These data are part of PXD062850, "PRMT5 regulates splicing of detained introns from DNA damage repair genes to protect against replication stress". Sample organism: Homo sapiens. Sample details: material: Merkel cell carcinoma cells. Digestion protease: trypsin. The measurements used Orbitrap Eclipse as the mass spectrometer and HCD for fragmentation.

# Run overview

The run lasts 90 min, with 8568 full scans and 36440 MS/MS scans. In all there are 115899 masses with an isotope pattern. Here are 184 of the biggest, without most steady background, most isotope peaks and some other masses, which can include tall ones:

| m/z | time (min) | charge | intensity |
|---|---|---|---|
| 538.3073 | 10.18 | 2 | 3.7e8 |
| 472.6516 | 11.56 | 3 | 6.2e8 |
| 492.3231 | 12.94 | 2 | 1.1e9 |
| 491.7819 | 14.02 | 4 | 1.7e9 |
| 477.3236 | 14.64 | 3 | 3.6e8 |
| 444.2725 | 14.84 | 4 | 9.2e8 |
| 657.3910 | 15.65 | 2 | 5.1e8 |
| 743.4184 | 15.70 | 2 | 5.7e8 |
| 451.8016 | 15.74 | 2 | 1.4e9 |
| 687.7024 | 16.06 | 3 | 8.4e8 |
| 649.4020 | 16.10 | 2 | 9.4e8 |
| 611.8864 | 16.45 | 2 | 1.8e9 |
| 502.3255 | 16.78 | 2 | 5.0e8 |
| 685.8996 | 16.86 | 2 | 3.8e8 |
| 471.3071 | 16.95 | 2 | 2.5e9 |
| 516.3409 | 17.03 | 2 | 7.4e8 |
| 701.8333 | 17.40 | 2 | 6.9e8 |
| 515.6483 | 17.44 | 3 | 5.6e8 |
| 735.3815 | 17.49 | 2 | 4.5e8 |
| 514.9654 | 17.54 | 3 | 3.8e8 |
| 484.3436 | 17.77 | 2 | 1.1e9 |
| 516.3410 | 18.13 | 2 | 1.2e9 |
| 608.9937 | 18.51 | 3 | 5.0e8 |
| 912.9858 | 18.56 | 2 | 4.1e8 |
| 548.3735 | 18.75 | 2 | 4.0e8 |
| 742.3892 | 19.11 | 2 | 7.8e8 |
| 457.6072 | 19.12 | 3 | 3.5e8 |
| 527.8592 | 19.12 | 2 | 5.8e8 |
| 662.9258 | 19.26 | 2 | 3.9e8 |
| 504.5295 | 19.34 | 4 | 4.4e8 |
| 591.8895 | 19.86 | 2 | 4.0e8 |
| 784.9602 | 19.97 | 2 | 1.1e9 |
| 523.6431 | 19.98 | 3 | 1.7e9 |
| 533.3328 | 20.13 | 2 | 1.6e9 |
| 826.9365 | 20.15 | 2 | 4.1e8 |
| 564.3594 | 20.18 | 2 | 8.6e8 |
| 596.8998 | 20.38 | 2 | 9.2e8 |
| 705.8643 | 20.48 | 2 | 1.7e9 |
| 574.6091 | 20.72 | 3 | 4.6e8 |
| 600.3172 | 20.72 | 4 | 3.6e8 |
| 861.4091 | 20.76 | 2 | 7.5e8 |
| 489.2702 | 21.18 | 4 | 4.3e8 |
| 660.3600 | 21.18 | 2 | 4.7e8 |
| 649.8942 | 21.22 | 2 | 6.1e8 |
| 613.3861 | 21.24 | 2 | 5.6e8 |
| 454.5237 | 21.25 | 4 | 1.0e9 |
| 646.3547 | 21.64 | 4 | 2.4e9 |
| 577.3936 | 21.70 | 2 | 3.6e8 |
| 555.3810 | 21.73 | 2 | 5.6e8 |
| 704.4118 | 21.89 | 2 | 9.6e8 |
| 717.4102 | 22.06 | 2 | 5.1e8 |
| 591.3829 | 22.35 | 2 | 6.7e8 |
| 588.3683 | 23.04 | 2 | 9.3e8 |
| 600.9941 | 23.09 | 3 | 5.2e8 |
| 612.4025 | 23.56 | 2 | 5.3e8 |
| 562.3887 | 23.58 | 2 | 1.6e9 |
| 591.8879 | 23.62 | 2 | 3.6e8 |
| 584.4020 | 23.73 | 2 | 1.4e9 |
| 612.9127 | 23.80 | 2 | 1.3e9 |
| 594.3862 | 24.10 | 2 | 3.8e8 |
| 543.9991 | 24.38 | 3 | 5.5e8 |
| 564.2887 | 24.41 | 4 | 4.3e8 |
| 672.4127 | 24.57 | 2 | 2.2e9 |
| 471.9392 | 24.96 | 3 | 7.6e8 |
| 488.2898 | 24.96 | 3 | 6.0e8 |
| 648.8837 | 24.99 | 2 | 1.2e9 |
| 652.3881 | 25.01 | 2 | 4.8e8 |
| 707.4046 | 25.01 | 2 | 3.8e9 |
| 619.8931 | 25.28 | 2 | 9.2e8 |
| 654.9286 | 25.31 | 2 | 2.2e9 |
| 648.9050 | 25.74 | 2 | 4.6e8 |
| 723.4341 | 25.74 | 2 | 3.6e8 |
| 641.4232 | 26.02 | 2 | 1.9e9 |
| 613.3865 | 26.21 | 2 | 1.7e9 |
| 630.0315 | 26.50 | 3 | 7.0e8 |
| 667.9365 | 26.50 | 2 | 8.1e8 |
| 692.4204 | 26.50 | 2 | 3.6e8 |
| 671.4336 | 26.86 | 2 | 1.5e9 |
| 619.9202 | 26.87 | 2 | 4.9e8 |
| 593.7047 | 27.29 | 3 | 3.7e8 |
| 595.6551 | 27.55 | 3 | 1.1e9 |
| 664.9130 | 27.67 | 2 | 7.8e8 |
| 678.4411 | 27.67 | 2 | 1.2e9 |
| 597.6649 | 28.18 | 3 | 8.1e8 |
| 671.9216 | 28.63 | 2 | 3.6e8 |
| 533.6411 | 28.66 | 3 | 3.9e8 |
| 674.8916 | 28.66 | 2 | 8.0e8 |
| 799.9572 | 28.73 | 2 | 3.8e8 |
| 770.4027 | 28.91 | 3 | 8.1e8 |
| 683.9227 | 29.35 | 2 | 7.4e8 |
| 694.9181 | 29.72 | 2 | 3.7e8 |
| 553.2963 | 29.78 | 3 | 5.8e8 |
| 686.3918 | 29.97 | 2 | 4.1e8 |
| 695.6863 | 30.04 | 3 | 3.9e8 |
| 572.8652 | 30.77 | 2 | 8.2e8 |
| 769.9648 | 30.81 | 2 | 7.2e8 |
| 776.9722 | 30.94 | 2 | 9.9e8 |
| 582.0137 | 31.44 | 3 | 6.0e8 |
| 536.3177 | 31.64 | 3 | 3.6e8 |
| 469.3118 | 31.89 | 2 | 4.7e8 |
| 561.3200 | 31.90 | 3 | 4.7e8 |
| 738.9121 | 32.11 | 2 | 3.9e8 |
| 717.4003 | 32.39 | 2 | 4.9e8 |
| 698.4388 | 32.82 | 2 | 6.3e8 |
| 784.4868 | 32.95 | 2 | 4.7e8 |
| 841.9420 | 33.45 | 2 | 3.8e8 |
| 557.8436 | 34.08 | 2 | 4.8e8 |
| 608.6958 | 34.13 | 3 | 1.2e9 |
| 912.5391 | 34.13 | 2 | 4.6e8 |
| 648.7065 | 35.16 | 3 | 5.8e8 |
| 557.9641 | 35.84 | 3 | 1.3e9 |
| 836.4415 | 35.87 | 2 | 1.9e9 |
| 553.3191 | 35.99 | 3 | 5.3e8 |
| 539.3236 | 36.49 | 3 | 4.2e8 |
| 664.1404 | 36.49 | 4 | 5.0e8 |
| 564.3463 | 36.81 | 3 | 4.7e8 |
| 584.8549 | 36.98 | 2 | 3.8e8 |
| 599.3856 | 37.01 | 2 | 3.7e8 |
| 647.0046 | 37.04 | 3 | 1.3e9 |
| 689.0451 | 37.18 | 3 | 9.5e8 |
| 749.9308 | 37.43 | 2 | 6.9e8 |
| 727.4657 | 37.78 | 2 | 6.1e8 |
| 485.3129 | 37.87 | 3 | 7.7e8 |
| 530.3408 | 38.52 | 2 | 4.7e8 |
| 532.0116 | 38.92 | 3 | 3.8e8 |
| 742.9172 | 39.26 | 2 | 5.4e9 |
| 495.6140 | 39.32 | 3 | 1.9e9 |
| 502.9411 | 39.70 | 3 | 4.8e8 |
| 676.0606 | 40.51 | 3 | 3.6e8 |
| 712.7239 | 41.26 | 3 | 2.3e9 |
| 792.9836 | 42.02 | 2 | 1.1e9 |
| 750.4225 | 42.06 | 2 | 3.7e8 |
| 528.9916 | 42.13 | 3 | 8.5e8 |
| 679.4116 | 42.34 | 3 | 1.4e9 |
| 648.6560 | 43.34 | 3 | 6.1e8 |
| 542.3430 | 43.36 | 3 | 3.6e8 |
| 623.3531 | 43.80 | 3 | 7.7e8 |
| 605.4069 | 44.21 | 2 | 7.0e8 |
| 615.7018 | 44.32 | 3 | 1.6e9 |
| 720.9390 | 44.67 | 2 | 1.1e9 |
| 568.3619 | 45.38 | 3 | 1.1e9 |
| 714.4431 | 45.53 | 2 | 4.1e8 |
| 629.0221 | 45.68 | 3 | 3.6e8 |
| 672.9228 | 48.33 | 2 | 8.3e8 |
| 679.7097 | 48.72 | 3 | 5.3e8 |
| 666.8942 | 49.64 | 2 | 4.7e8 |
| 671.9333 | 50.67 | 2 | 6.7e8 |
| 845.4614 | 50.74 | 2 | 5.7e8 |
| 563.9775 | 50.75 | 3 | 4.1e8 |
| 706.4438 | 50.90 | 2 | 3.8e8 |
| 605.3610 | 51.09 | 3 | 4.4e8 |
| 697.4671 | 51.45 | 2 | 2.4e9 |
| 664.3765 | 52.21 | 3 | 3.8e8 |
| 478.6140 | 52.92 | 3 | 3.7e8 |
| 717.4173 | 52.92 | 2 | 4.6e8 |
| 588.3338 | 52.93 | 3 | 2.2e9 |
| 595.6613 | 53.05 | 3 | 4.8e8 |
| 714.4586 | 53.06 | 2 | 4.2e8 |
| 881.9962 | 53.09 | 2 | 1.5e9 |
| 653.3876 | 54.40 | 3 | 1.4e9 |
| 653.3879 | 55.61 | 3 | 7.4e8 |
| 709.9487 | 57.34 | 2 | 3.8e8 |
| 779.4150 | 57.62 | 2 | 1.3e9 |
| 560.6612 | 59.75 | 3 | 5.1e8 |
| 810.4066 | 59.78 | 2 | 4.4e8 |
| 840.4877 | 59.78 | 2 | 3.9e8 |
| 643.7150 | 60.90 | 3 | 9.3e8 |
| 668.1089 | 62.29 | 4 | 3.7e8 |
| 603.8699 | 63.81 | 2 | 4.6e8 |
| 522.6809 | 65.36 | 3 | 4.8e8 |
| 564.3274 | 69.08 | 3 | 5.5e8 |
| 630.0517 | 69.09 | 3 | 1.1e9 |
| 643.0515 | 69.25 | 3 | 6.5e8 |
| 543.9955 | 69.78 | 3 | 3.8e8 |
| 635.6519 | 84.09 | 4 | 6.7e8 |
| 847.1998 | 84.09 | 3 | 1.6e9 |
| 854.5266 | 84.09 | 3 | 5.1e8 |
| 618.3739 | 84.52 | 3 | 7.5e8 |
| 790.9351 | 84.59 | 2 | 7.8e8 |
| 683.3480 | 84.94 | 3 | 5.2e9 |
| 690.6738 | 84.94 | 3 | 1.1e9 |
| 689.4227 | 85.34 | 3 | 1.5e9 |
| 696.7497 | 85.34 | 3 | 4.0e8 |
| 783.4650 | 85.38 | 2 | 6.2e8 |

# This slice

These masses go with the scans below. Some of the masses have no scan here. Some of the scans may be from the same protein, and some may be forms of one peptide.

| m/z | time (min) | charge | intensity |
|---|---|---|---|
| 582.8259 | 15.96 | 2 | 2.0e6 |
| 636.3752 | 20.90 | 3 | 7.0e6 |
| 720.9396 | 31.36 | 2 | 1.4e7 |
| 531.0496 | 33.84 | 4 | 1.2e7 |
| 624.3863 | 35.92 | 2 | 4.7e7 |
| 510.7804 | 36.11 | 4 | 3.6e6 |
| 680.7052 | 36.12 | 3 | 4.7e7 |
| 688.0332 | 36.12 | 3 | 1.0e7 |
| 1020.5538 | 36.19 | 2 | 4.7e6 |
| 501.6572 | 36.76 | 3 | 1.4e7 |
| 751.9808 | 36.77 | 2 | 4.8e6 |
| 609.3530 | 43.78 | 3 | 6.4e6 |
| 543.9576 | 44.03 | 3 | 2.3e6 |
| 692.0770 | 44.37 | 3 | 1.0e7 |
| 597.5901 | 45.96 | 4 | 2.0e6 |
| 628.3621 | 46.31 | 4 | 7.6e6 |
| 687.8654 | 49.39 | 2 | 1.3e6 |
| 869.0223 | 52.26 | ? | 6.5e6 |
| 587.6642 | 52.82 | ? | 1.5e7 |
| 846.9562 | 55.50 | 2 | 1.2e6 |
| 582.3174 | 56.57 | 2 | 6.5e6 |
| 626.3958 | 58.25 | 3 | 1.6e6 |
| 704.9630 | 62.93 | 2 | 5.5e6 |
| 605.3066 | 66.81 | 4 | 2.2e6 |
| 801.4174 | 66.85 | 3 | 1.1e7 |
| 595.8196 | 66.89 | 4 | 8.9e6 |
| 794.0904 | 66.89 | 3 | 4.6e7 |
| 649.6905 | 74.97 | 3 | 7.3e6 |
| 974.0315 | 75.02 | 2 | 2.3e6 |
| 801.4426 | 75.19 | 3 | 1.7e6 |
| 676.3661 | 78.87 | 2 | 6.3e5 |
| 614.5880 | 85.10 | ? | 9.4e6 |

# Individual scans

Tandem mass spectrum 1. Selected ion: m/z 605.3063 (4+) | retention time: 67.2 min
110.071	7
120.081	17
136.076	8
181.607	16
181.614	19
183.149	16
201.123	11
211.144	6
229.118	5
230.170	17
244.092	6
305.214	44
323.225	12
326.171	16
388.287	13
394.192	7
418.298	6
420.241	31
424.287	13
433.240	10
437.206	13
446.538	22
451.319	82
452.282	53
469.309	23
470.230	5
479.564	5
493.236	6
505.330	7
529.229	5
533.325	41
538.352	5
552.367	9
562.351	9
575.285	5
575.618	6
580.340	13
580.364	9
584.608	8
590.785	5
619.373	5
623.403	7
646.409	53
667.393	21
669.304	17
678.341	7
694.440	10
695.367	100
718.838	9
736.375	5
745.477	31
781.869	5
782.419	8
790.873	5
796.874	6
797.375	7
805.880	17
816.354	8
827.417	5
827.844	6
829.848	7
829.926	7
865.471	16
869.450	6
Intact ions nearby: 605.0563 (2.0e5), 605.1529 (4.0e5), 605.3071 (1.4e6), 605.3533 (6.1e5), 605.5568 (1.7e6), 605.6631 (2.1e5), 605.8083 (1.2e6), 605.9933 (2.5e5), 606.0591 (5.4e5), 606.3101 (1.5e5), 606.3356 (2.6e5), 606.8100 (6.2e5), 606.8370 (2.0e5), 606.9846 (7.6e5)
Plausible peptides: {"[TMTpro]-FQDLGAAYEVLSDSEK[TMTpro] + a calcium ion in place of two protons (+37.947 Da) (site open)": "strong, 90%"}
Ions assigned: 120.081 (immonium F), 136.076 (immonium Y), 305.214 (whole tag), 424.287 (a1), 451.319 (y1), 452.282 (b1), 562.351 (y2-H2O), 580.340 (b2), 580.364 (y2), 667.393 (y3), 678.341 (b3-NH3), 695.367 (b3), 782.419 (y4), 796.874 (y12-H2O(2+)), 797.375 (y12-H2O(2+) iso1), 805.880 (y12(2+)), 865.471 (b5), 869.450 (y5)

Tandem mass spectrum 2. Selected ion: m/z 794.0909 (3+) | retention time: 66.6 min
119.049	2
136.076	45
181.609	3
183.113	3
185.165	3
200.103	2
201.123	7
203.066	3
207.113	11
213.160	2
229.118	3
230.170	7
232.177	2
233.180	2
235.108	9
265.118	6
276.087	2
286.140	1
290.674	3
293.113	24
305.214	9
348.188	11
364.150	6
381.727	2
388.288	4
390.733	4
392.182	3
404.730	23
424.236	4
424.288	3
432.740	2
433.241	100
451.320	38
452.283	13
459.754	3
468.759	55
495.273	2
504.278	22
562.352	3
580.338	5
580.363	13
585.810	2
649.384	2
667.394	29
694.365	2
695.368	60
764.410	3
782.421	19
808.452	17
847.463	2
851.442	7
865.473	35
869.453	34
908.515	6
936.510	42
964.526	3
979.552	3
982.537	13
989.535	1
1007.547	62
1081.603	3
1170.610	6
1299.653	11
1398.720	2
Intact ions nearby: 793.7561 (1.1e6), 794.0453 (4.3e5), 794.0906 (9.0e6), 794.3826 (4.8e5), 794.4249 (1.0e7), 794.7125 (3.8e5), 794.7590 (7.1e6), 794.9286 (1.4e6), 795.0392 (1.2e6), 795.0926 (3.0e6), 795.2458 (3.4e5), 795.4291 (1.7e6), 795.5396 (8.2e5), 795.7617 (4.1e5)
Relative to scan 1, the neutral mass is about 37.95 Da lighter. Recurring here: scan 1's b2, b3, b5, y1, y2, y3, y4 and y5.
Plausible peptides: {"[TMTpro]-FQDLGAAYEVLSDSEK[TMTpro]": "very strong, 99%"}
Ions assigned: 136.076 (immonium Y), 183.113 (internal LS-H2O), 185.165 (internal VL-CO), 200.103 (internal GAA), 201.123 (internal LS), 203.066 (internal SD), 207.113 (internal AY-CO), 213.160 (internal VL), 229.118 (internal DL), 235.108 (internal AY), 265.118 (internal YE-CO), 286.140 (internal DLG), 293.113 (internal YE), 305.214 (whole tag), 364.150 (internal AYE), 392.182 (internal YEV), 424.288 (a1), 451.320 (y1), 452.283 (b1), 562.352 (y2-H2O), 580.338 (b2), 580.363 (y2), 649.384 (y3-H2O), 667.394 (y3), 695.368 (b3), 764.410 (y4-H2O), 782.421 (y4), 808.452 (b4), 847.463 (b5-H2O), 851.442 (y5-H2O), 865.473 (b5), 869.453 (y5), 908.515 (a6), 936.510 (b6), 964.526 (y6-H2O), 979.552 (a7), 982.537 (y6), 989.535 (b7-H2O), 1007.547 (b7), 1081.603 (y7), 1170.610 (b8), 1299.653 (b9), 1398.720 (b10)

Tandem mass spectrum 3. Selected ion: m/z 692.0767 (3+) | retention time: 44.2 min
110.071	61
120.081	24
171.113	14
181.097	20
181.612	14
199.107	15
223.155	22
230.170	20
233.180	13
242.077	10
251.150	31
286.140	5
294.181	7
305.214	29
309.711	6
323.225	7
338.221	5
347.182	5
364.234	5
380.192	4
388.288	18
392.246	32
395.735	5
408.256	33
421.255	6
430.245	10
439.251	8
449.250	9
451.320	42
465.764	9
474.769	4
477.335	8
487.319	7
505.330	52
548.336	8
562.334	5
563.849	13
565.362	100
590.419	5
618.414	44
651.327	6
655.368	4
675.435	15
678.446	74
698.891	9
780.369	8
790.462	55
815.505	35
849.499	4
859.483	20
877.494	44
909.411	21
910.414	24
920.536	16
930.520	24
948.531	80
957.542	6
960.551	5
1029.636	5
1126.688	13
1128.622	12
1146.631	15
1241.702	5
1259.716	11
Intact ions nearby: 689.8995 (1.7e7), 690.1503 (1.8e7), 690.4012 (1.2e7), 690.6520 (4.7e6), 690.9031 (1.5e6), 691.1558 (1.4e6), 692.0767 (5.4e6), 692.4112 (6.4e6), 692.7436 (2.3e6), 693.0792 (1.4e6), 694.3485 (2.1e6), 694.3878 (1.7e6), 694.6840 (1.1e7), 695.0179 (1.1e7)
Plausible peptides: {"[TMTpro]-SLLGDSAPTLHLNK[TMTpro]": "very strong, 99%"}
Ions assigned: 110.071 (immonium H), 171.113 (internal LG), 181.097 (internal PT-H2O), 199.107 (internal PT), 223.155 (internal LH-CO), 251.150 (internal LH), 286.140 (internal LGD), 305.214 (whole tag), 364.234 (internal LHL), 392.246 (b1), 408.256 (y4(2+)), 449.250 (internal PTLH), 451.320 (y1), 477.335 (a2), 487.319 (b2-H2O), 505.330 (b2), 548.336 (y2-NH3), 562.334 (internal PTLHL), 563.849 (y7(2+)), 565.362 (y2), 590.419 (a3), 618.414 (b3), 675.435 (b4), 678.446 (y3), 698.891 (b11(2+)), 790.462 (b5), 815.505 (y4), 849.499 (a6), 859.483 (b6-H2O), 877.494 (b6), 920.536 (a7), 930.520 (b7-H2O), 948.531 (b7), 1029.636 (y6), 1126.688 (y7), 1128.622 (b9-H2O), 1146.631 (b9), 1241.702 (b10-H2O), 1259.716 (b10)

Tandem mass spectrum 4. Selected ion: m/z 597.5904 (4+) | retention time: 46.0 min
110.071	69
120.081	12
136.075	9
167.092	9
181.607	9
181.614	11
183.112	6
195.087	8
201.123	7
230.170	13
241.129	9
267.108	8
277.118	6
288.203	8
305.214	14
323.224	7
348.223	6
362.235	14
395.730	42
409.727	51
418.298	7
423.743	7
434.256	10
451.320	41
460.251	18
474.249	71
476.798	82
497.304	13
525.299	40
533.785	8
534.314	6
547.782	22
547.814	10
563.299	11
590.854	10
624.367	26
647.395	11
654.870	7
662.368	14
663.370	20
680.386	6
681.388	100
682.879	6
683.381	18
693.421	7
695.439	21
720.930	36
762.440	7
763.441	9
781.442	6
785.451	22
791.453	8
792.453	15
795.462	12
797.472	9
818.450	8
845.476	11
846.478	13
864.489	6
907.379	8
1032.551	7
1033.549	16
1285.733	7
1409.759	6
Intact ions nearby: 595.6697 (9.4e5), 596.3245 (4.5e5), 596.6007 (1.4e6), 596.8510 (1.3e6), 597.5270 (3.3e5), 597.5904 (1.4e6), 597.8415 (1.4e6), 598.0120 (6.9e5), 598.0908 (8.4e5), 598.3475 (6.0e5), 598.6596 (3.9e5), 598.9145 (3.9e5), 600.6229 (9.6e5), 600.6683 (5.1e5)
Plausible peptides: {"[TMTpro]-GYVGHEFILDTRPFK[TMTpro]": "very strong, 99%"}
Ions assigned: 110.071 (immonium H), 120.081 (immonium F), 136.075 (immonium Y), 167.092 (internal GH-CO), 195.087 (internal GH), 267.108 (internal HE), 277.118 (internal EF), 305.214 (whole tag), 348.223 (y3(2+)), 362.235 (b1), 409.727 (b5(2+)), 451.320 (y1), 474.249 (b6(2+)), 476.798 (y5(2+)), 497.304 (a2), 525.299 (b2), 534.314 (y6(2+)), 547.782 (b7(2+)), 590.854 (y7(2+)), 624.367 (b3), 647.395 (y8(2+)), 681.388 (b4), 695.439 (y3), 720.930 (y9(2+)), 785.451 (y10(2+)), 818.450 (b5)

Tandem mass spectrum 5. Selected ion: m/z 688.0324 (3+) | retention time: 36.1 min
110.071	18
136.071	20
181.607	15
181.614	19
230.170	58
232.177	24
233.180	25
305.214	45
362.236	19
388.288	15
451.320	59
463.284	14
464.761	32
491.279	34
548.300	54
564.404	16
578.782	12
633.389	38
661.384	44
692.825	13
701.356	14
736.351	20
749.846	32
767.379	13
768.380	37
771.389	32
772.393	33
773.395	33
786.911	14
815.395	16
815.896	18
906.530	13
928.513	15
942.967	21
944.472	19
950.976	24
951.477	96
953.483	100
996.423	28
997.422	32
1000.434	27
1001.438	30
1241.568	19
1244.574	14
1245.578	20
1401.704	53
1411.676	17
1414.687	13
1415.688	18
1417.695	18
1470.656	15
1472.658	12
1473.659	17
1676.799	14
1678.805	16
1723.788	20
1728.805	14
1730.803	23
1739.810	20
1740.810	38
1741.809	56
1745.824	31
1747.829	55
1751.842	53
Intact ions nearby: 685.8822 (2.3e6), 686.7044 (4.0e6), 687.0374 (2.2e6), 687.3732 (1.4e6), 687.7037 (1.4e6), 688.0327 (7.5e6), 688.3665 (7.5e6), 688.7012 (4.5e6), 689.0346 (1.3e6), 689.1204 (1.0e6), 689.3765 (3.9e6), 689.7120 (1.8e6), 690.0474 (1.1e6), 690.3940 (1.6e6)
Plausible peptides: {"[TMTpro]-GEGLPNFDNNNIK[TMTpro], carrying a sodium ion in place of a proton (+21.982 Da) at an undetermined site": "strong, 90%"}
Ions assigned: 305.214 (whole tag), 362.236 (b1), 451.320 (y1), 463.284 (a2), 491.279 (b2), 548.300 (b3), 564.404 (y2), 633.389 (a4), 661.384 (b4), 701.356 (y9(2+)), 906.530 (y5), 1401.704 (y9)

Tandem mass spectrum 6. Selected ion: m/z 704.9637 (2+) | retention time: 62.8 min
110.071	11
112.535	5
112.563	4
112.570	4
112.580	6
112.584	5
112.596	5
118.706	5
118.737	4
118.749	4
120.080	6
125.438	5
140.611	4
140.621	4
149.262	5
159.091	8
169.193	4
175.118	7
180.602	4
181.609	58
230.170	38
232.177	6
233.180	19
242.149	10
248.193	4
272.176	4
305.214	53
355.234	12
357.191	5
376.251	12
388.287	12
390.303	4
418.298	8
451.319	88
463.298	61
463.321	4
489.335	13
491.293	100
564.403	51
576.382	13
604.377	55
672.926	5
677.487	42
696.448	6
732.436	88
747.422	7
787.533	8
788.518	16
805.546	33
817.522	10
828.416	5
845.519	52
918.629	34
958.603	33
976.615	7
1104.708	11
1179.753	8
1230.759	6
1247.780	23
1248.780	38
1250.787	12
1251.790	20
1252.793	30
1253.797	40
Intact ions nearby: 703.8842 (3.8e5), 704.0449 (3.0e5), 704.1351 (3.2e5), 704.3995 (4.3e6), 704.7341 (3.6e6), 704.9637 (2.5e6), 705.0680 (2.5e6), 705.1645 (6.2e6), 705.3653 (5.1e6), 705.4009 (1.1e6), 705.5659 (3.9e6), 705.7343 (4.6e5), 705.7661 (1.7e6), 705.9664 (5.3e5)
Plausible peptides: {"[TMTpro]-WLAGLLK[TMTpro]": "strong, 90%"}
Ions assigned: 159.091 (immonium W), 242.149 (internal LAG), 305.214 (whole tag), 355.234 (internal LAGL), 451.319 (y1), 463.298 (a1), 491.293 (b1), 564.403 (y2), 576.382 (a2), 604.377 (b2), 677.487 (y3), 696.448 (precursor-NH3(2+)), 732.436 (b4), 788.518 (y5-NH3), 805.546 (y5), 817.522 (a5), 845.519 (b5), 918.629 (y6), 958.603 (b6)

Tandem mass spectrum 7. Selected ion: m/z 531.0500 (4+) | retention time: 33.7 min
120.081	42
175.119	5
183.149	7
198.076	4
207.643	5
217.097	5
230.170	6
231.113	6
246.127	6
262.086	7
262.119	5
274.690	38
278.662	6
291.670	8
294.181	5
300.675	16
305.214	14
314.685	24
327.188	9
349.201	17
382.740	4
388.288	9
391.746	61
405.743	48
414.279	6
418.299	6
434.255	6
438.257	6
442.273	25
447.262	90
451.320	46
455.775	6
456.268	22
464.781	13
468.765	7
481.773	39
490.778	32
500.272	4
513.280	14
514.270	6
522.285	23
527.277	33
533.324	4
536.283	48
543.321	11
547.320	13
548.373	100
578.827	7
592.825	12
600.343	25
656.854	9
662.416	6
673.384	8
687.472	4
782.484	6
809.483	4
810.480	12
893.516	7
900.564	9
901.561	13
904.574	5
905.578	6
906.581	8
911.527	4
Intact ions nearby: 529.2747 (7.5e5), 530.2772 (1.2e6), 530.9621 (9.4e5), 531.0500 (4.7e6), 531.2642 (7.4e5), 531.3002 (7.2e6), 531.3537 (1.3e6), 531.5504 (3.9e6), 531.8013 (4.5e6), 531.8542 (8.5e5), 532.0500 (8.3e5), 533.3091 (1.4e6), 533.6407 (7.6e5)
Plausible peptides: {"[TMTpro]-HTGPITC[Carbamidomethyl]LQFNPK[TMTpro]": "very strong, 99%"}
Ions assigned: 120.081 (immonium F), 262.086 (internal TC[Carbamidomethyl]), 262.119 (internal FN), 274.690 (y2(2+)), 291.670 (b3-H2O(2+)), 300.675 (b3(2+)), 305.214 (whole tag), 349.201 (b4(2+)), 405.743 (b5(2+)), 414.279 (a1), 442.273 (b1), 447.262 (b6-H2O(2+)), 451.320 (y1), 456.268 (b6(2+)), 527.277 (b7-H2O(2+)), 536.283 (b7(2+)), 543.321 (b2), 548.373 (y2), 592.825 (b8(2+)), 600.343 (b3), 656.854 (b9(2+)), 662.416 (y3), 782.484 (a5), 809.483 (y4), 810.480 (b5), 893.516 (b6-H2O), 911.527 (b6)

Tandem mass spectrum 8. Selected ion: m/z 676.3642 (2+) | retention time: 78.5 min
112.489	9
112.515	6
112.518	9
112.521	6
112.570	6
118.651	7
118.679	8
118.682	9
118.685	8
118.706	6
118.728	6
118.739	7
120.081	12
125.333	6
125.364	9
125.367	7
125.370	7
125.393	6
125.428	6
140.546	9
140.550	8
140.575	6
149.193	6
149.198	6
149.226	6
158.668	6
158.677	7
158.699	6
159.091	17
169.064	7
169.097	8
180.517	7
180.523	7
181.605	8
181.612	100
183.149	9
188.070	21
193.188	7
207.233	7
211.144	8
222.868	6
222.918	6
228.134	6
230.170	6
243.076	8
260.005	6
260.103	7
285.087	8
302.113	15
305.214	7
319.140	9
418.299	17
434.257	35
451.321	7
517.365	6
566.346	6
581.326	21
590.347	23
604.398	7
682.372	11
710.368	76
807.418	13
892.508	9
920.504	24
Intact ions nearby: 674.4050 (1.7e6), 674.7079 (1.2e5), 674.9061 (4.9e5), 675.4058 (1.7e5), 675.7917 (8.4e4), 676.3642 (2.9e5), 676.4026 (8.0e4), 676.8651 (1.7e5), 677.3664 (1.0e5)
Plausible peptides: {"[TMTpro]-EFEPLLNW": "very strong, 99%"}
Ions assigned: 120.081 (immonium F), 159.091 (immonium W), 302.113 (y2-NH3), 305.214 (whole tag), 319.140 (y2), 434.257 (b1), 581.326 (b2), 682.372 (a3), 710.368 (b3), 807.418 (b4), 892.508 (a5), 920.504 (b5)

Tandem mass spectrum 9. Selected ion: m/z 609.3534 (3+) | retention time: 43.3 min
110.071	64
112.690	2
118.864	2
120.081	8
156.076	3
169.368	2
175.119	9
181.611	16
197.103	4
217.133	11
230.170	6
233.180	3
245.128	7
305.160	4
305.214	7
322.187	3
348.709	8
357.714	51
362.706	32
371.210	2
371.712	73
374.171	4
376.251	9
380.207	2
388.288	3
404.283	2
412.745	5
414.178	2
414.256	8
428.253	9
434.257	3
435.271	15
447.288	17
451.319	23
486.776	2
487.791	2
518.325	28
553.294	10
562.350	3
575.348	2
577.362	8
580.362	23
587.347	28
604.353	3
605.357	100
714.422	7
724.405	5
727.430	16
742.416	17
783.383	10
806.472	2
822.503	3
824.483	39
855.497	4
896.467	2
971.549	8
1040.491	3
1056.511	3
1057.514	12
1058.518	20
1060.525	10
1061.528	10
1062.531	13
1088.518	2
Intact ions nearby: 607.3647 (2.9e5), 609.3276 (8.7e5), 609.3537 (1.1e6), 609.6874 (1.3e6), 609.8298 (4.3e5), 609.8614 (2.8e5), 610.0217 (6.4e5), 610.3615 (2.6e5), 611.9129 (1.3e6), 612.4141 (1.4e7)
Plausible peptides: {"[TMTpro]-TIPAHFFQEK[TMTpro]": "weak, 45%", "[TMTpro]-AARREVEEEK[TMTpro] with an M+1 precursor": "very weak, 10%"}
Ions assigned (top candidate): 110.071 (immonium H), 120.081 (immonium F), 305.214 (whole tag), 412.745 (b5(2+)), 428.253 (y4(2+)), 451.319 (y1), 562.350 (y2-H2O), 580.362 (y2), 806.472 (b5-H2O), 824.483 (b5), 855.497 (y4), 971.549 (b6)

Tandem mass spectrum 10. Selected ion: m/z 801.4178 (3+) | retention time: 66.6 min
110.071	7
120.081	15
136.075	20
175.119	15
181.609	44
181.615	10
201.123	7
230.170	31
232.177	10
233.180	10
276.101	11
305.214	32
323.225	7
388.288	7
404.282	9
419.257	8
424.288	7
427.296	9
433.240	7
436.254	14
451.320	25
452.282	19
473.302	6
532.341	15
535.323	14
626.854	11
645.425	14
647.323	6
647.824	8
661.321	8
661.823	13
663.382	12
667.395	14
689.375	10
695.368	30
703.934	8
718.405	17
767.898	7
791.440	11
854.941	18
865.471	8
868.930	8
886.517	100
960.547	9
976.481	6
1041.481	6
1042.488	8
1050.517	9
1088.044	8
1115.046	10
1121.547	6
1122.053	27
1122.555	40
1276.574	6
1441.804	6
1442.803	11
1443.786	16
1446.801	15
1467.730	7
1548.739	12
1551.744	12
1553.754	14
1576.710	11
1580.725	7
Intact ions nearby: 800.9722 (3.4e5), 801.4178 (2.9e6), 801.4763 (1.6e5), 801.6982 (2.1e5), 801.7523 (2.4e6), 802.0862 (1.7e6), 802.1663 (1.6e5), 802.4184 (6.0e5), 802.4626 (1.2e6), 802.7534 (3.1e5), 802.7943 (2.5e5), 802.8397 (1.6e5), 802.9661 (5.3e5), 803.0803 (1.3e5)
Plausible peptides: {"[TMTpro]-FQDLGAAYEVLSDSEK[TMTpro] and a sodium ion in place of a proton (+21.982 Da), position not fixed by the fragments": "weak, 40%"}
Ions assigned: 120.081 (immonium F), 136.075 (immonium Y), 305.214 (whole tag), 424.288 (a1), 451.320 (y1), 452.282 (b1), 667.395 (y3), 695.368 (b3), 865.471 (b5)

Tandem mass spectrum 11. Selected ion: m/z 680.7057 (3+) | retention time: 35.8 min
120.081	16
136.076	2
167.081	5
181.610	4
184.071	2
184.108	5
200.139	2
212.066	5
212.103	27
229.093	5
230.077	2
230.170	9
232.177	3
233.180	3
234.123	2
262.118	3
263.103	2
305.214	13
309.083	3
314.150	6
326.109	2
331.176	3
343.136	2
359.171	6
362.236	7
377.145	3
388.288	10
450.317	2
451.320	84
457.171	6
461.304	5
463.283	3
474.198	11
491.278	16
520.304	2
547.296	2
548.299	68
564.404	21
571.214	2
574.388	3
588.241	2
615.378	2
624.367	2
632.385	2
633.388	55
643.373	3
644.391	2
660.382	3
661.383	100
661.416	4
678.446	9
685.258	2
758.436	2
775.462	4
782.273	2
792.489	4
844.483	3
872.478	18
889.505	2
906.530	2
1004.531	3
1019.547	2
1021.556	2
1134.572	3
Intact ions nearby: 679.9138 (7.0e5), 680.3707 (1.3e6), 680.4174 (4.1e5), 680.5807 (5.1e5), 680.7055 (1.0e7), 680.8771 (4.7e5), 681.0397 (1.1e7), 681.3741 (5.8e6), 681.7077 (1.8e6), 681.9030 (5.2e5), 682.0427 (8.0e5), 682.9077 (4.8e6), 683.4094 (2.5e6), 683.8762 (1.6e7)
Relative to scan 5, the neutral mass is about 21.98 Da lighter. The peaks in common include scan 5's b1, b2, b3, b4, y1, y2 and y5.
Plausible peptides: {"[TMTpro]-GEGLPNFDNNNIK[TMTpro]": "very strong, 99%"}
Ions assigned: 120.081 (immonium F), 184.108 (internal PN-CO), 212.103 (internal PN), 229.093 (internal NN), 230.077 (internal DN), 234.123 (internal NF-CO), 262.118 (internal NF), 263.103 (internal FD), 305.214 (whole tag), 343.136 (internal NNN), 359.171 (internal PNF), 362.236 (b1), 377.145 (internal NFD), 451.320 (y1), 463.283 (a2), 474.198 (internal PNFD), 491.278 (b2), 520.304 (a3), 548.299 (b3), 564.404 (y2), 588.241 (internal PNFDN), 633.388 (a4), 643.373 (b4-H2O), 661.383 (b4), 661.416 (y3-NH3), 678.446 (y3), 758.436 (b5), 775.462 (y4-NH3), 792.489 (y4), 844.483 (a6), 872.478 (b6), 889.505 (y5-NH3), 906.530 (y5), 1004.531 (y6-NH3), 1019.547 (b7), 1021.556 (y6), 1134.572 (b8)

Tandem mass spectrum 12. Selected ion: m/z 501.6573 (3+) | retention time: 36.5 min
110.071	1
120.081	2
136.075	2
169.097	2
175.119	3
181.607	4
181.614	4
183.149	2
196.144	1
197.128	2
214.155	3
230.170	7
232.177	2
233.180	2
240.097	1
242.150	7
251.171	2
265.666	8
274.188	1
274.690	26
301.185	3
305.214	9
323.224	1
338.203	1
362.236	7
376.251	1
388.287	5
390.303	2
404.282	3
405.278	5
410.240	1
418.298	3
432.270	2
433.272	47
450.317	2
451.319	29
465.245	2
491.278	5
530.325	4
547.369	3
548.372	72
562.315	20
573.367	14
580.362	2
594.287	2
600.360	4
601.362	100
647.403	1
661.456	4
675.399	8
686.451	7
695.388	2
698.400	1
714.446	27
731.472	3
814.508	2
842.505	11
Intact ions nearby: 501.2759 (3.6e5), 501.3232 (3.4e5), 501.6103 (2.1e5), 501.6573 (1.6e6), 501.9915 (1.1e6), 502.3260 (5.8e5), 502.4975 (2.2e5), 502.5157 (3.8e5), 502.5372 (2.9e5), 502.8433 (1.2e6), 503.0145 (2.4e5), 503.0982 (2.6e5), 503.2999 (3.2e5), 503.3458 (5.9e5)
Plausible peptides: {"[TMTpro]-GAPALQLPK[TMTpro]": "very strong, 99%"}
Ions assigned: 169.097 (internal AP), 214.155 (internal LQ-CO), 242.150 (internal LQ), 274.690 (y2(2+)), 305.214 (whole tag), 362.236 (b1), 405.278 (a2), 410.240 (internal PALQ), 433.272 (b2), 451.319 (y1), 530.325 (b3), 548.372 (y2), 573.367 (a4), 601.362 (b4), 661.456 (y3), 686.451 (a5), 714.446 (b5), 814.508 (a6), 842.505 (b6)

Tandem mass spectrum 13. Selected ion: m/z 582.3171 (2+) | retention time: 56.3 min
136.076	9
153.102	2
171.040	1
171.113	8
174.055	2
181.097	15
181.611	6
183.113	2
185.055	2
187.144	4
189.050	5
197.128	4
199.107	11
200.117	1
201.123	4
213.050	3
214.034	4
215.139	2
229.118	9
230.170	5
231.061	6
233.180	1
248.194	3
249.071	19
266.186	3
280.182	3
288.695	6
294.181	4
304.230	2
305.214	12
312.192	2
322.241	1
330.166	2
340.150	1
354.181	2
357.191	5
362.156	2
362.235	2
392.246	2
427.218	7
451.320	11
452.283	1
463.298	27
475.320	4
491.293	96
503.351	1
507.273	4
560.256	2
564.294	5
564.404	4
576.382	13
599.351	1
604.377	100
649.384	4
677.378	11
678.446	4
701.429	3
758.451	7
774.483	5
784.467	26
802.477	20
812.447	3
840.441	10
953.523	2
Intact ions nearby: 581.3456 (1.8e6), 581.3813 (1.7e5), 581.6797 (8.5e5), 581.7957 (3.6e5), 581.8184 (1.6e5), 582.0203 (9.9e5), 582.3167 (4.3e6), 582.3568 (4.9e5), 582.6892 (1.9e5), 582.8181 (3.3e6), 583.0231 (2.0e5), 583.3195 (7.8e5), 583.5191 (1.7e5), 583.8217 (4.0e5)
Plausible peptides: {"[TMTpro]-WLPTIDD": "strong, 90%"}
Ions assigned: 171.113 (internal PT-CO), 181.097 (internal PT-H2O), 187.144 (internal TI-CO), 197.128 (internal TI-H2O), 199.107 (internal PT), 201.123 (internal ID-CO), 215.139 (internal TI), 229.118 (internal ID), 231.061 (y2-H2O), 249.071 (y2), 294.181 (internal LPT-H2O), 305.214 (whole tag), 312.192 (internal LPT), 330.166 (internal TID), 362.156 (y3), 427.218 (internal PTID), 463.298 (a1), 491.293 (b1), 560.256 (y5), 576.382 (a2), 604.377 (b2), 701.429 (b3), 774.483 (a4), 784.467 (b4-H2O), 802.477 (b4)

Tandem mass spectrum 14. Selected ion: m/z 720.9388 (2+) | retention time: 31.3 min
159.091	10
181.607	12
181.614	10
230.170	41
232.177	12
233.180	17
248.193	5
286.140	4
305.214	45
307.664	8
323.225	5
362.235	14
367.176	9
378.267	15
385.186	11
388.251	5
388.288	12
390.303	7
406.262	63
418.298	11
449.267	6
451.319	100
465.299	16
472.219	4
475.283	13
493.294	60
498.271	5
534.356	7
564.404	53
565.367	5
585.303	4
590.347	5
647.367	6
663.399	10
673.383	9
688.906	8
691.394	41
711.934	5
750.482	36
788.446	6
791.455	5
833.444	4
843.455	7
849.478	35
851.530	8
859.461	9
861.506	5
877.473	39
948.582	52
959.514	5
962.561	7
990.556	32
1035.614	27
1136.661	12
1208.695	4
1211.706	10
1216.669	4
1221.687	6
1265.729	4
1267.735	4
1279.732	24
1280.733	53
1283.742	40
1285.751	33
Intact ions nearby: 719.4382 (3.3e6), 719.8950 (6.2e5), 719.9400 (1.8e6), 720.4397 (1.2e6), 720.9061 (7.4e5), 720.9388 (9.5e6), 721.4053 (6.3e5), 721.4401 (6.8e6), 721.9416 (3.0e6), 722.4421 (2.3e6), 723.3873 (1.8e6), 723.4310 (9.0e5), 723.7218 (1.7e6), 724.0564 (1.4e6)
Plausible peptides: {"[TMTpro]-TSPTWLK[TMTpro]": "very strong, 99%"}
Ions assigned: 159.091 (immonium W), 286.140 (internal SPT), 305.214 (whole tag), 367.176 (internal PTW-H2O), 378.267 (a1), 385.186 (internal PTW), 406.262 (b1), 451.319 (y1), 465.299 (a2), 472.219 (internal SPTW), 475.283 (b2-H2O), 493.294 (b2), 498.271 (internal PTWL), 564.404 (y2), 590.347 (b3), 663.399 (a4), 673.383 (b4-H2O), 691.394 (b4), 711.934 (precursor-H2O(2+)), 750.482 (y3), 849.478 (a5), 851.530 (y4), 859.461 (b5-H2O), 877.473 (b5), 948.582 (y5), 962.561 (a6), 990.556 (b6), 1035.614 (y6)

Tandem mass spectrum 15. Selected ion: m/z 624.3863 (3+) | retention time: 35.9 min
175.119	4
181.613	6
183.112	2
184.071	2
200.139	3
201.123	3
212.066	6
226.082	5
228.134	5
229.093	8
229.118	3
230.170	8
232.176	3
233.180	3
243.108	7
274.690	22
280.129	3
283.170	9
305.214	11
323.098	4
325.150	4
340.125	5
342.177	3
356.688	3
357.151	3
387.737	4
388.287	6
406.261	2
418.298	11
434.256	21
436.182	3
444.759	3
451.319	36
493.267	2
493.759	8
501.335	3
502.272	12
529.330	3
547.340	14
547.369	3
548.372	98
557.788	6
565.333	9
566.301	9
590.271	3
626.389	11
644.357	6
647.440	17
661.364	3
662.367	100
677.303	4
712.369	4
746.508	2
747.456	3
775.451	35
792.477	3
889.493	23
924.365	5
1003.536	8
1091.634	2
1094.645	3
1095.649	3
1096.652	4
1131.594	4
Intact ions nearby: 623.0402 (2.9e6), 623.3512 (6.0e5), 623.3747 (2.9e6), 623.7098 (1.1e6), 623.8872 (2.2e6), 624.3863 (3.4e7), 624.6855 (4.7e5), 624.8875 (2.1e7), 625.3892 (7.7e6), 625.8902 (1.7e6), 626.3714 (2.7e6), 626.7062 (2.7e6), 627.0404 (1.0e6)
Plausible peptides: none found

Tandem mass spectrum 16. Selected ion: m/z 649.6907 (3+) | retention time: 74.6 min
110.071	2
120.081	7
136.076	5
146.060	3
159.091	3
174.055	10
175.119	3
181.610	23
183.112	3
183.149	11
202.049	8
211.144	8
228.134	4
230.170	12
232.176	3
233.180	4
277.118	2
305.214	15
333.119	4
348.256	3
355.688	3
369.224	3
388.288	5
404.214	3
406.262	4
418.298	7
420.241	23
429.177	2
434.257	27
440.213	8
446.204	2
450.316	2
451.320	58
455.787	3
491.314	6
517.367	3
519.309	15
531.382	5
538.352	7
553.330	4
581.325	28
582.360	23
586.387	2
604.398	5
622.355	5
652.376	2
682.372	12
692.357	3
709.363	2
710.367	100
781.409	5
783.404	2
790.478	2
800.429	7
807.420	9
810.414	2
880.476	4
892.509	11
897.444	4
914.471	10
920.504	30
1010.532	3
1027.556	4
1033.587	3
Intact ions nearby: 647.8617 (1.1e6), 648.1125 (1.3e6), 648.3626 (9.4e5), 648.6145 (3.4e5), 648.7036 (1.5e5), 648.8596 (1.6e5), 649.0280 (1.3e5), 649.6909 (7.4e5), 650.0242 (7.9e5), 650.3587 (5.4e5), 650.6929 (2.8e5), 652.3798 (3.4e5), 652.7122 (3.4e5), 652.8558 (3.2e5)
Against scan 8, the neutral mass is about 595.34 Da heavier. Recurring here: that scan's b1, b2, b3, b4 and b5. Moved by the same mass: scan 8's y2 to 914.471 (y4 here).
Plausible peptides: {"[TMTpro]-EFEPLLNW[Dioxidation]MK[TMTpro]": "strong, 90%"}
Ions assigned: 120.081 (immonium F), 159.091 (immonium W), 183.149 (internal PL-CO), 211.144 (internal PL), 228.134 (internal LN), 277.118 (internal FE), 305.214 (whole tag), 333.119 (internal NW[Dioxidation]), 406.262 (a1), 434.257 (b1), 446.204 (internal LNW[Dioxidation]), 451.320 (y1), 553.330 (a2), 581.325 (b2), 582.360 (y2), 682.372 (a3), 692.357 (b3-H2O), 710.367 (b3), 783.404 (y3-NH3), 800.429 (y3), 807.420 (b4), 892.509 (a5), 897.444 (y4-NH3), 914.471 (y4), 920.504 (b5), 1010.532 (y5-NH3), 1027.556 (y5), 1033.587 (b6)

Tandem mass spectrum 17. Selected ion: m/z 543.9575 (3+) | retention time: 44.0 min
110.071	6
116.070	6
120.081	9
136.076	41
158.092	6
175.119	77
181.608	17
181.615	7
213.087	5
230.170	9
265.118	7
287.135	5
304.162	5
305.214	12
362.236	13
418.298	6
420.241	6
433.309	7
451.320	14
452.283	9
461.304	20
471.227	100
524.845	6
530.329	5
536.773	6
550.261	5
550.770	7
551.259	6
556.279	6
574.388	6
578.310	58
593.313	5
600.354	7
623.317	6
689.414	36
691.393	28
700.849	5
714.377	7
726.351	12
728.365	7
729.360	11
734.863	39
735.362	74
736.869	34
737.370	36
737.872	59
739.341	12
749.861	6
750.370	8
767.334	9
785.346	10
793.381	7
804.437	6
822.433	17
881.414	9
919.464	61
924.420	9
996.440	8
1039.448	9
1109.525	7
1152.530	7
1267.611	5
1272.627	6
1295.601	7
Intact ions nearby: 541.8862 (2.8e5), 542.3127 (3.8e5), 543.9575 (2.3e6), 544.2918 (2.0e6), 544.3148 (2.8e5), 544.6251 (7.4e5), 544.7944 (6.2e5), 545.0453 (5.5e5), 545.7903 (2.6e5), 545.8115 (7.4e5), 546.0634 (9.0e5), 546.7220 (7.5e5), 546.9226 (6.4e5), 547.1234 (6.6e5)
Plausible peptides: unidentified

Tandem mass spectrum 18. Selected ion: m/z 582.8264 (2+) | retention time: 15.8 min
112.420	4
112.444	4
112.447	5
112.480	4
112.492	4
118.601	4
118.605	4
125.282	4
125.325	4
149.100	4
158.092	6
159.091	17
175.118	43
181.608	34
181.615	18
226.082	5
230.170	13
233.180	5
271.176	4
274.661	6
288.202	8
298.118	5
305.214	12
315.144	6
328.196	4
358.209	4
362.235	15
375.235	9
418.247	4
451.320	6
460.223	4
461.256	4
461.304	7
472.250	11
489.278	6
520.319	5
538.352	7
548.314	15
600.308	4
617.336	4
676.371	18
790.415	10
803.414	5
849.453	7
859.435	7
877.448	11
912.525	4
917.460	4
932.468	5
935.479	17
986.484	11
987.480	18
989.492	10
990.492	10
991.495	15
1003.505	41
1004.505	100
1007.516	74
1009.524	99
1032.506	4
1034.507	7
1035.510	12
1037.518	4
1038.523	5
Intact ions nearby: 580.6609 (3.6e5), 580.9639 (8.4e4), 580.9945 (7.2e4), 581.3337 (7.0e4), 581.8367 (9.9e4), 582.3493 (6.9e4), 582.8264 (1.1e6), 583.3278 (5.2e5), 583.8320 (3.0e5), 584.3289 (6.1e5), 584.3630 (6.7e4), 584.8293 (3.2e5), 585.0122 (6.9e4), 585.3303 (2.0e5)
Plausible peptides: {"[TMTpro]-GWQNSIR": "very strong, 99%"}
Ions assigned: 158.092 (y1-NH3), 159.091 (immonium W), 175.118 (y1), 271.176 (y2-NH3), 288.202 (y2), 305.214 (whole tag), 358.209 (y3-NH3), 362.235 (b1), 375.235 (y3), 472.250 (y4-NH3), 489.278 (y4), 520.319 (a2), 548.314 (b2), 600.308 (y5-NH3), 617.336 (y5), 676.371 (b3), 790.415 (b4), 803.414 (y6), 849.453 (a5), 859.435 (b5-H2O), 877.448 (b5)

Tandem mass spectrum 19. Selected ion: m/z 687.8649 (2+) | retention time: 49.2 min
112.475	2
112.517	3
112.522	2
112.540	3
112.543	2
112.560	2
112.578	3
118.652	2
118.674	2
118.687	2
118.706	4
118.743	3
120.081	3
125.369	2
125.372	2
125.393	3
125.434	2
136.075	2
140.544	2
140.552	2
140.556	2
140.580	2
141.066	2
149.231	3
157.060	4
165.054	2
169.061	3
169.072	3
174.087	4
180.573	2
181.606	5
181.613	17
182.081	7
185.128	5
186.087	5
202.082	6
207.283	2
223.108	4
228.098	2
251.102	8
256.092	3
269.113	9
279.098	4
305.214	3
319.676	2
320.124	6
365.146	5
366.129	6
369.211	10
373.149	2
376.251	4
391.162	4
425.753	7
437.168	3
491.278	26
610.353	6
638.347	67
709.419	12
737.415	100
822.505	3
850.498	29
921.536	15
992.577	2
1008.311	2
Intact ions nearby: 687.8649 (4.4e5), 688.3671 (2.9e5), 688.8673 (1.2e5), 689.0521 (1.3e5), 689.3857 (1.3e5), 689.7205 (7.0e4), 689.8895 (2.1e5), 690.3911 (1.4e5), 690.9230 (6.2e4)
Plausible peptides: {"[TMTpro]-ADFVLAANSY": "very strong, 99%"}
Ions assigned: 120.081 (immonium F), 136.075 (immonium Y), 174.087 (internal NS-CO), 182.081 (y1), 185.128 (internal LA), 186.087 (internal AN), 202.082 (internal NS), 251.102 (y2-H2O), 269.113 (y2), 305.214 (whole tag), 365.146 (y3-H2O), 366.129 (y3-NH3), 376.251 (b1), 437.168 (y4-NH3), 491.278 (b2), 610.353 (a3), 638.347 (b3), 709.419 (a4), 737.415 (b4), 822.505 (a5), 850.498 (b5), 921.536 (b6), 992.577 (b7)

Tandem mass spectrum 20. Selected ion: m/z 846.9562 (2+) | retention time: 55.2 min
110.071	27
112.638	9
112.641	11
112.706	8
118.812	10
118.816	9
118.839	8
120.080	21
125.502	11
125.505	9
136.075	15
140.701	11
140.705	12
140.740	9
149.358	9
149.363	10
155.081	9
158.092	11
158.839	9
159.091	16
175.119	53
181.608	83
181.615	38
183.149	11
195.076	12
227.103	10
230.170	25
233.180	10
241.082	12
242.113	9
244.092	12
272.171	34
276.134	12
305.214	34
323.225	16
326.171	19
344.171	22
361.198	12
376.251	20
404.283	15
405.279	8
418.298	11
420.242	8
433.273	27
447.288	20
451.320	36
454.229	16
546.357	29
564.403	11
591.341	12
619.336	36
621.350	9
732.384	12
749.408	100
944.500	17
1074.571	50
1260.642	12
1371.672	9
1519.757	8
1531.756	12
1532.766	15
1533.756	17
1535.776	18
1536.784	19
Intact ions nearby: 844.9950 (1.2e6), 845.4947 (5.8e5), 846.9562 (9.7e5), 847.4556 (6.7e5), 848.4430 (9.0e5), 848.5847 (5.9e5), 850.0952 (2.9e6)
Plausible peptides: {"[TMTpro]-QGEPLDQFLWR": "very strong, 99%"}
Ions assigned: 120.080 (immonium F), 158.092 (y1-NH3), 159.091 (immonium W), 175.119 (y1), 305.214 (whole tag), 326.171 (internal PLD), 344.171 (y2-NH3), 361.198 (y2), 405.279 (a1), 433.273 (b1), 454.229 (internal PLDQ), 591.341 (a3), 619.336 (b3), 621.350 (y4), 732.384 (y5-NH3), 749.408 (y5), 944.500 (b6), 1074.571 (y8), 1260.642 (y10)

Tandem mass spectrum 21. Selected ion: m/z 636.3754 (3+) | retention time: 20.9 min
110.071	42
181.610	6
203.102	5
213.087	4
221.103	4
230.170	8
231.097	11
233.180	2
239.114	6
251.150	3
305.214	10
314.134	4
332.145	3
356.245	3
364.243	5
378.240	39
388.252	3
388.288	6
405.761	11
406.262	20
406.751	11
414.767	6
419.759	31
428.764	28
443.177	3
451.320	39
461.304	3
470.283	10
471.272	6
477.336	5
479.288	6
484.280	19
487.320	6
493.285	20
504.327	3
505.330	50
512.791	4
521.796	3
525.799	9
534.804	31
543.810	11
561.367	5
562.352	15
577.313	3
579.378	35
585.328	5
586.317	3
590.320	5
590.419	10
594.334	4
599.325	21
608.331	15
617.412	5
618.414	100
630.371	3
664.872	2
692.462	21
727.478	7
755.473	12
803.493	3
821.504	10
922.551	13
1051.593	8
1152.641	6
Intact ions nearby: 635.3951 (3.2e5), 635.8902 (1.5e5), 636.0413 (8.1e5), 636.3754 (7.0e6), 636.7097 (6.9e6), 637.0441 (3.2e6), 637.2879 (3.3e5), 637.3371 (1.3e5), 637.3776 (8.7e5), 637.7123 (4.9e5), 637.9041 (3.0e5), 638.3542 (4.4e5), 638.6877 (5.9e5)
Plausible peptides: {"[TMTpro]-TVLHTETEIQK[TMTpro]": "very strong, 99%"}
Ions assigned: 110.071 (immonium H), 203.102 (internal TE-CO), 213.087 (internal TE-H2O), 221.103 (internal HT-H2O), 231.097 (internal TE), 239.114 (internal HT), 251.150 (internal LH), 305.214 (whole tag), 314.134 (internal TET-H2O), 332.145 (internal TET), 378.240 (b4(2+)), 406.262 (b1), 419.759 (b5-H2O(2+)), 428.764 (b5(2+)), 451.320 (y1), 477.336 (a2), 484.280 (b6-H2O(2+)), 487.320 (b2-H2O), 493.285 (b6(2+)), 505.330 (b2), 534.804 (b7-H2O(2+)), 543.810 (b7(2+)), 561.367 (y2-H2O), 562.352 (y2-NH3), 579.378 (y2), 590.419 (a3), 599.325 (b8-H2O(2+)), 608.331 (b8(2+)), 618.414 (b3), 630.371 (precursor-H2O(3+)), 664.872 (b9(2+)), 692.462 (y3), 727.478 (a4), 755.473 (b4), 803.493 (y4-H2O), 821.504 (y4), 922.551 (y5), 1051.593 (y6), 1152.641 (y7)

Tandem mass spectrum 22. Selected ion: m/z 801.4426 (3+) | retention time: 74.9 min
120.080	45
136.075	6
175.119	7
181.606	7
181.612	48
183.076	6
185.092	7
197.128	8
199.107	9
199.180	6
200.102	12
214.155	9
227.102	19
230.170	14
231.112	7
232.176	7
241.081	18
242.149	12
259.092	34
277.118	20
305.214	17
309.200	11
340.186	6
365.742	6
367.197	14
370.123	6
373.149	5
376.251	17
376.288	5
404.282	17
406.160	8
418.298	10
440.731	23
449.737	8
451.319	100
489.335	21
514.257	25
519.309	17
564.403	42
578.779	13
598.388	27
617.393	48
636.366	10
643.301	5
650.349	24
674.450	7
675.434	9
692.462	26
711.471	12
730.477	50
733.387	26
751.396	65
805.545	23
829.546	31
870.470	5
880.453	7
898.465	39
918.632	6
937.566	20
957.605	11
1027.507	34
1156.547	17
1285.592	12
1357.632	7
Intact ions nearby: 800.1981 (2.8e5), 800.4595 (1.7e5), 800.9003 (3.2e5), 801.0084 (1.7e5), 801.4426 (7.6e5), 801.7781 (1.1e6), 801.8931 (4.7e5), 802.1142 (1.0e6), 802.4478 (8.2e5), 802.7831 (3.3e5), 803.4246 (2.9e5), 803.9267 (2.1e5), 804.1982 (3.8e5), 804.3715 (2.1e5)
Plausible peptides: {"[TMTpro]-VDMTFEEEAQLLQLK[TMTpro]": "very strong, 99%"}
Ions assigned: 120.080 (immonium F), 200.102 (internal AQ), 214.155 (internal QL-CO), 241.081 (internal EE-H2O), 242.149 (internal QL), 259.092 (internal EE), 277.118 (internal FE), 305.214 (whole tag), 376.288 (a1), 404.282 (b1), 406.160 (internal FEE), 451.319 (y1), 519.309 (b2), 564.403 (y2), 650.349 (b3), 674.450 (y3-H2O), 675.434 (y3-NH3), 692.462 (y3), 733.387 (b4-H2O), 751.396 (b4), 805.545 (y4), 870.470 (a5), 880.453 (b5-H2O), 898.465 (b5), 918.632 (y5), 1027.507 (b6), 1156.547 (b7), 1285.592 (b8)
Probable co-eluting peptide: [TMTpro]-ALQLVQFDC[Carbamidomethyl]SPELFK[TMTpro] (3+), giving 489.335 (b2), 598.388 (y2), 617.393 (b3), 711.471 (y3), 730.477 (b4), 829.546 (b5), 937.566 (y5), 957.605 (b6)

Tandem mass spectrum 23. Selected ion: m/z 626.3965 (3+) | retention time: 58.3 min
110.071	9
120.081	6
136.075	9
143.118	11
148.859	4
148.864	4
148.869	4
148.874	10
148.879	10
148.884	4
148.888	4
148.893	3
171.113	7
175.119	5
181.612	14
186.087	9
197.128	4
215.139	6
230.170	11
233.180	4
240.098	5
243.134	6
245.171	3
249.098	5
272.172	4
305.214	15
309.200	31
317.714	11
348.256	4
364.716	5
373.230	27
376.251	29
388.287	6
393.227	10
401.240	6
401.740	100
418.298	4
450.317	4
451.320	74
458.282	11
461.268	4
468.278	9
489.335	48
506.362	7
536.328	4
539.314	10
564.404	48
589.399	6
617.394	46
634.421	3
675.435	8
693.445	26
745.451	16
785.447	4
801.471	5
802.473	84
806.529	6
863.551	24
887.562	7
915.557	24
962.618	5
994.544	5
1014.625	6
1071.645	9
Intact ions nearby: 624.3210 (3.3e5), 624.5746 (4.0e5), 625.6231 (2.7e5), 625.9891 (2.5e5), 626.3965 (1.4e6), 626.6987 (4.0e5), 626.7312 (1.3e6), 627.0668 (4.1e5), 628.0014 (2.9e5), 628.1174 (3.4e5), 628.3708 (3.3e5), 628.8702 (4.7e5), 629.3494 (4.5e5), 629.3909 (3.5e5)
Plausible peptides: {"[TMTpro]-ALQQGLVGLELK[TMTpro]": "very strong, 99%"}
Ions assigned: 143.118 (internal GL-CO), 171.113 (internal GL), 186.087 (internal QG), 215.139 (internal LE-CO), 243.134 (internal LE), 305.214 (whole tag), 348.256 (a1), 376.251 (b1), 451.320 (y1), 489.335 (b2), 564.404 (y2), 589.399 (a3), 617.394 (b3), 675.435 (y3-H2O), 693.445 (y3), 745.451 (b4), 785.447 (b5-NH3), 802.473 (b5), 806.529 (y4), 863.551 (y5), 887.562 (a6), 915.557 (b6), 962.618 (y6), 1014.625 (b7), 1071.645 (b8)

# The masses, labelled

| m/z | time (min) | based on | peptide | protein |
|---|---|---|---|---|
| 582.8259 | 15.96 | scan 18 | [TMTpro]-GWQNSIR | FOXK1 (or a close relative) |
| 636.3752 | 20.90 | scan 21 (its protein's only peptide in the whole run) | [TMTpro]-TVLHTETEIQK[TMTpro] | SMCR8 (rests on one peptide) |
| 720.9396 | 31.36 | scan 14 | [TMTpro]-TSPTWLK[TMTpro] | GBA1 |
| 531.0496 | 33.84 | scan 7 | [TMTpro]-HTGPITC[Carbamidomethyl]LQFNPK[TMTpro] | WDR82 |
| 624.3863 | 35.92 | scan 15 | unknown | - |
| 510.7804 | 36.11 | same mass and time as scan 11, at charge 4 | [TMTpro]-GEGLPNFDNNNIK[TMTpro] | DNAJB11 |
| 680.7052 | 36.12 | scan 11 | [TMTpro]-GEGLPNFDNNNIK[TMTpro] | DNAJB11 |
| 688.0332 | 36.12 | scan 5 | [TMTpro]-GEGLPNFDNNNIK[TMTpro] + a sodium ion in place of a proton (+21.982 Da) (site open) | DNAJB11 |
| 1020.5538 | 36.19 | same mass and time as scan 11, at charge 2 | [TMTpro]-GEGLPNFDNNNIK[TMTpro] | DNAJB11 |
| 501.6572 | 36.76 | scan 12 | [TMTpro]-GAPALQLPK[TMTpro] | FOXK1 |
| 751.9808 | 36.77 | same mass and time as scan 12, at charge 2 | [TMTpro]-GAPALQLPK[TMTpro] | FOXK1 |
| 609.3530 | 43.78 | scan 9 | [TMTpro]-TIPAHFFQEK[TMTpro] (only a guess) | LGSN, if the peptide is right |
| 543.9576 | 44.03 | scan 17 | unknown | - |
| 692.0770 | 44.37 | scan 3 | [TMTpro]-SLLGDSAPTLHLNK[TMTpro] | AGFG1 |
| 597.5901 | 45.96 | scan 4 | [TMTpro]-GYVGHEFILDTRPFK[TMTpro] | GLDC |
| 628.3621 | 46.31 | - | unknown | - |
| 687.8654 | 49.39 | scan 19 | [TMTpro]-ADFVLAANSY | FKBP8 |
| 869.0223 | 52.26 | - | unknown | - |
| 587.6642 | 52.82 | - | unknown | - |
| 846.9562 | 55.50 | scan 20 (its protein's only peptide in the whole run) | [TMTpro]-QGEPLDQFLWR | ARC (rests on one peptide) |
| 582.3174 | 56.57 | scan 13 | [TMTpro]-WLPTIDD | WDR82 |
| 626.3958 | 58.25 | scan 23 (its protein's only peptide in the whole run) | [TMTpro]-ALQQGLVGLELK[TMTpro] | EPPK1 (rests on one peptide) |
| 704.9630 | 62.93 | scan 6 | [TMTpro]-WLAGLLK[TMTpro] | LGSN |
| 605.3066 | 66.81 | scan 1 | [TMTpro]-FQDLGAAYEVLSDSEK[TMTpro] with a calcium ion in place of two protons (+37.947 Da) (unlocalised) | DNAJB11 |
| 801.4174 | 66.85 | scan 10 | [TMTpro]-FQDLGAAYEVLSDSEK[TMTpro] + a sodium ion in place of a proton (+21.982 Da) (site open) (only a guess) | DNAJB11, if the peptide is right |
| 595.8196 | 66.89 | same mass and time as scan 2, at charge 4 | [TMTpro]-FQDLGAAYEVLSDSEK[TMTpro] | DNAJB11 |
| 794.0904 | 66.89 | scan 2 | [TMTpro]-FQDLGAAYEVLSDSEK[TMTpro] | DNAJB11 |
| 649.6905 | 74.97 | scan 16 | [TMTpro]-EFEPLLNW[Dioxidation]MK[TMTpro] | HSP90B1 |
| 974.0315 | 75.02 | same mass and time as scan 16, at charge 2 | [TMTpro]-EFEPLLNW[Dioxidation]MK[TMTpro] | HSP90B1 |
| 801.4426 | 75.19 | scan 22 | [TMTpro]-VDMTFEEEAQLLQLK[TMTpro] | FKBP8 |
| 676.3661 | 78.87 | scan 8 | [TMTpro]-EFEPLLNW | HSP90B1 |
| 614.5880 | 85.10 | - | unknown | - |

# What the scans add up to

- Scans 1, 2, 5 and 11: 2 peptides of DnaJ homolog subfamily B member 11 (DNAJB11, Q9UBS4). These scans cover residues 67-82 and 303-315 of its 358 residues. Scan 10 may belong here too.
- Scans 7 and 13: 2 peptides of WD repeat-containing protein 82 (WDR82, Q6UXN9). These scans cover residues 281-293 and 307-313 of its 313 residues.
- Scans 8 and 16: 2 peptides of Endoplasmin (HSP90B1, P14625). These scans cover residues 614-623 of its 803 residues.
- Scans 12 and 18: 2 peptides of Forkhead box protein K1 (FOXK1, P85037). These scans cover residues 178-186 and 348-354 of its 733 residues. 1 of the peptides could also come from a close relative.
- Scans 19 and 22: 2 peptides of Peptidyl-prolyl cis-trans isomerase FKBP8 (FKBP8, Q14318). These scans cover residues 235-244 and 257-271 of its 412 residues.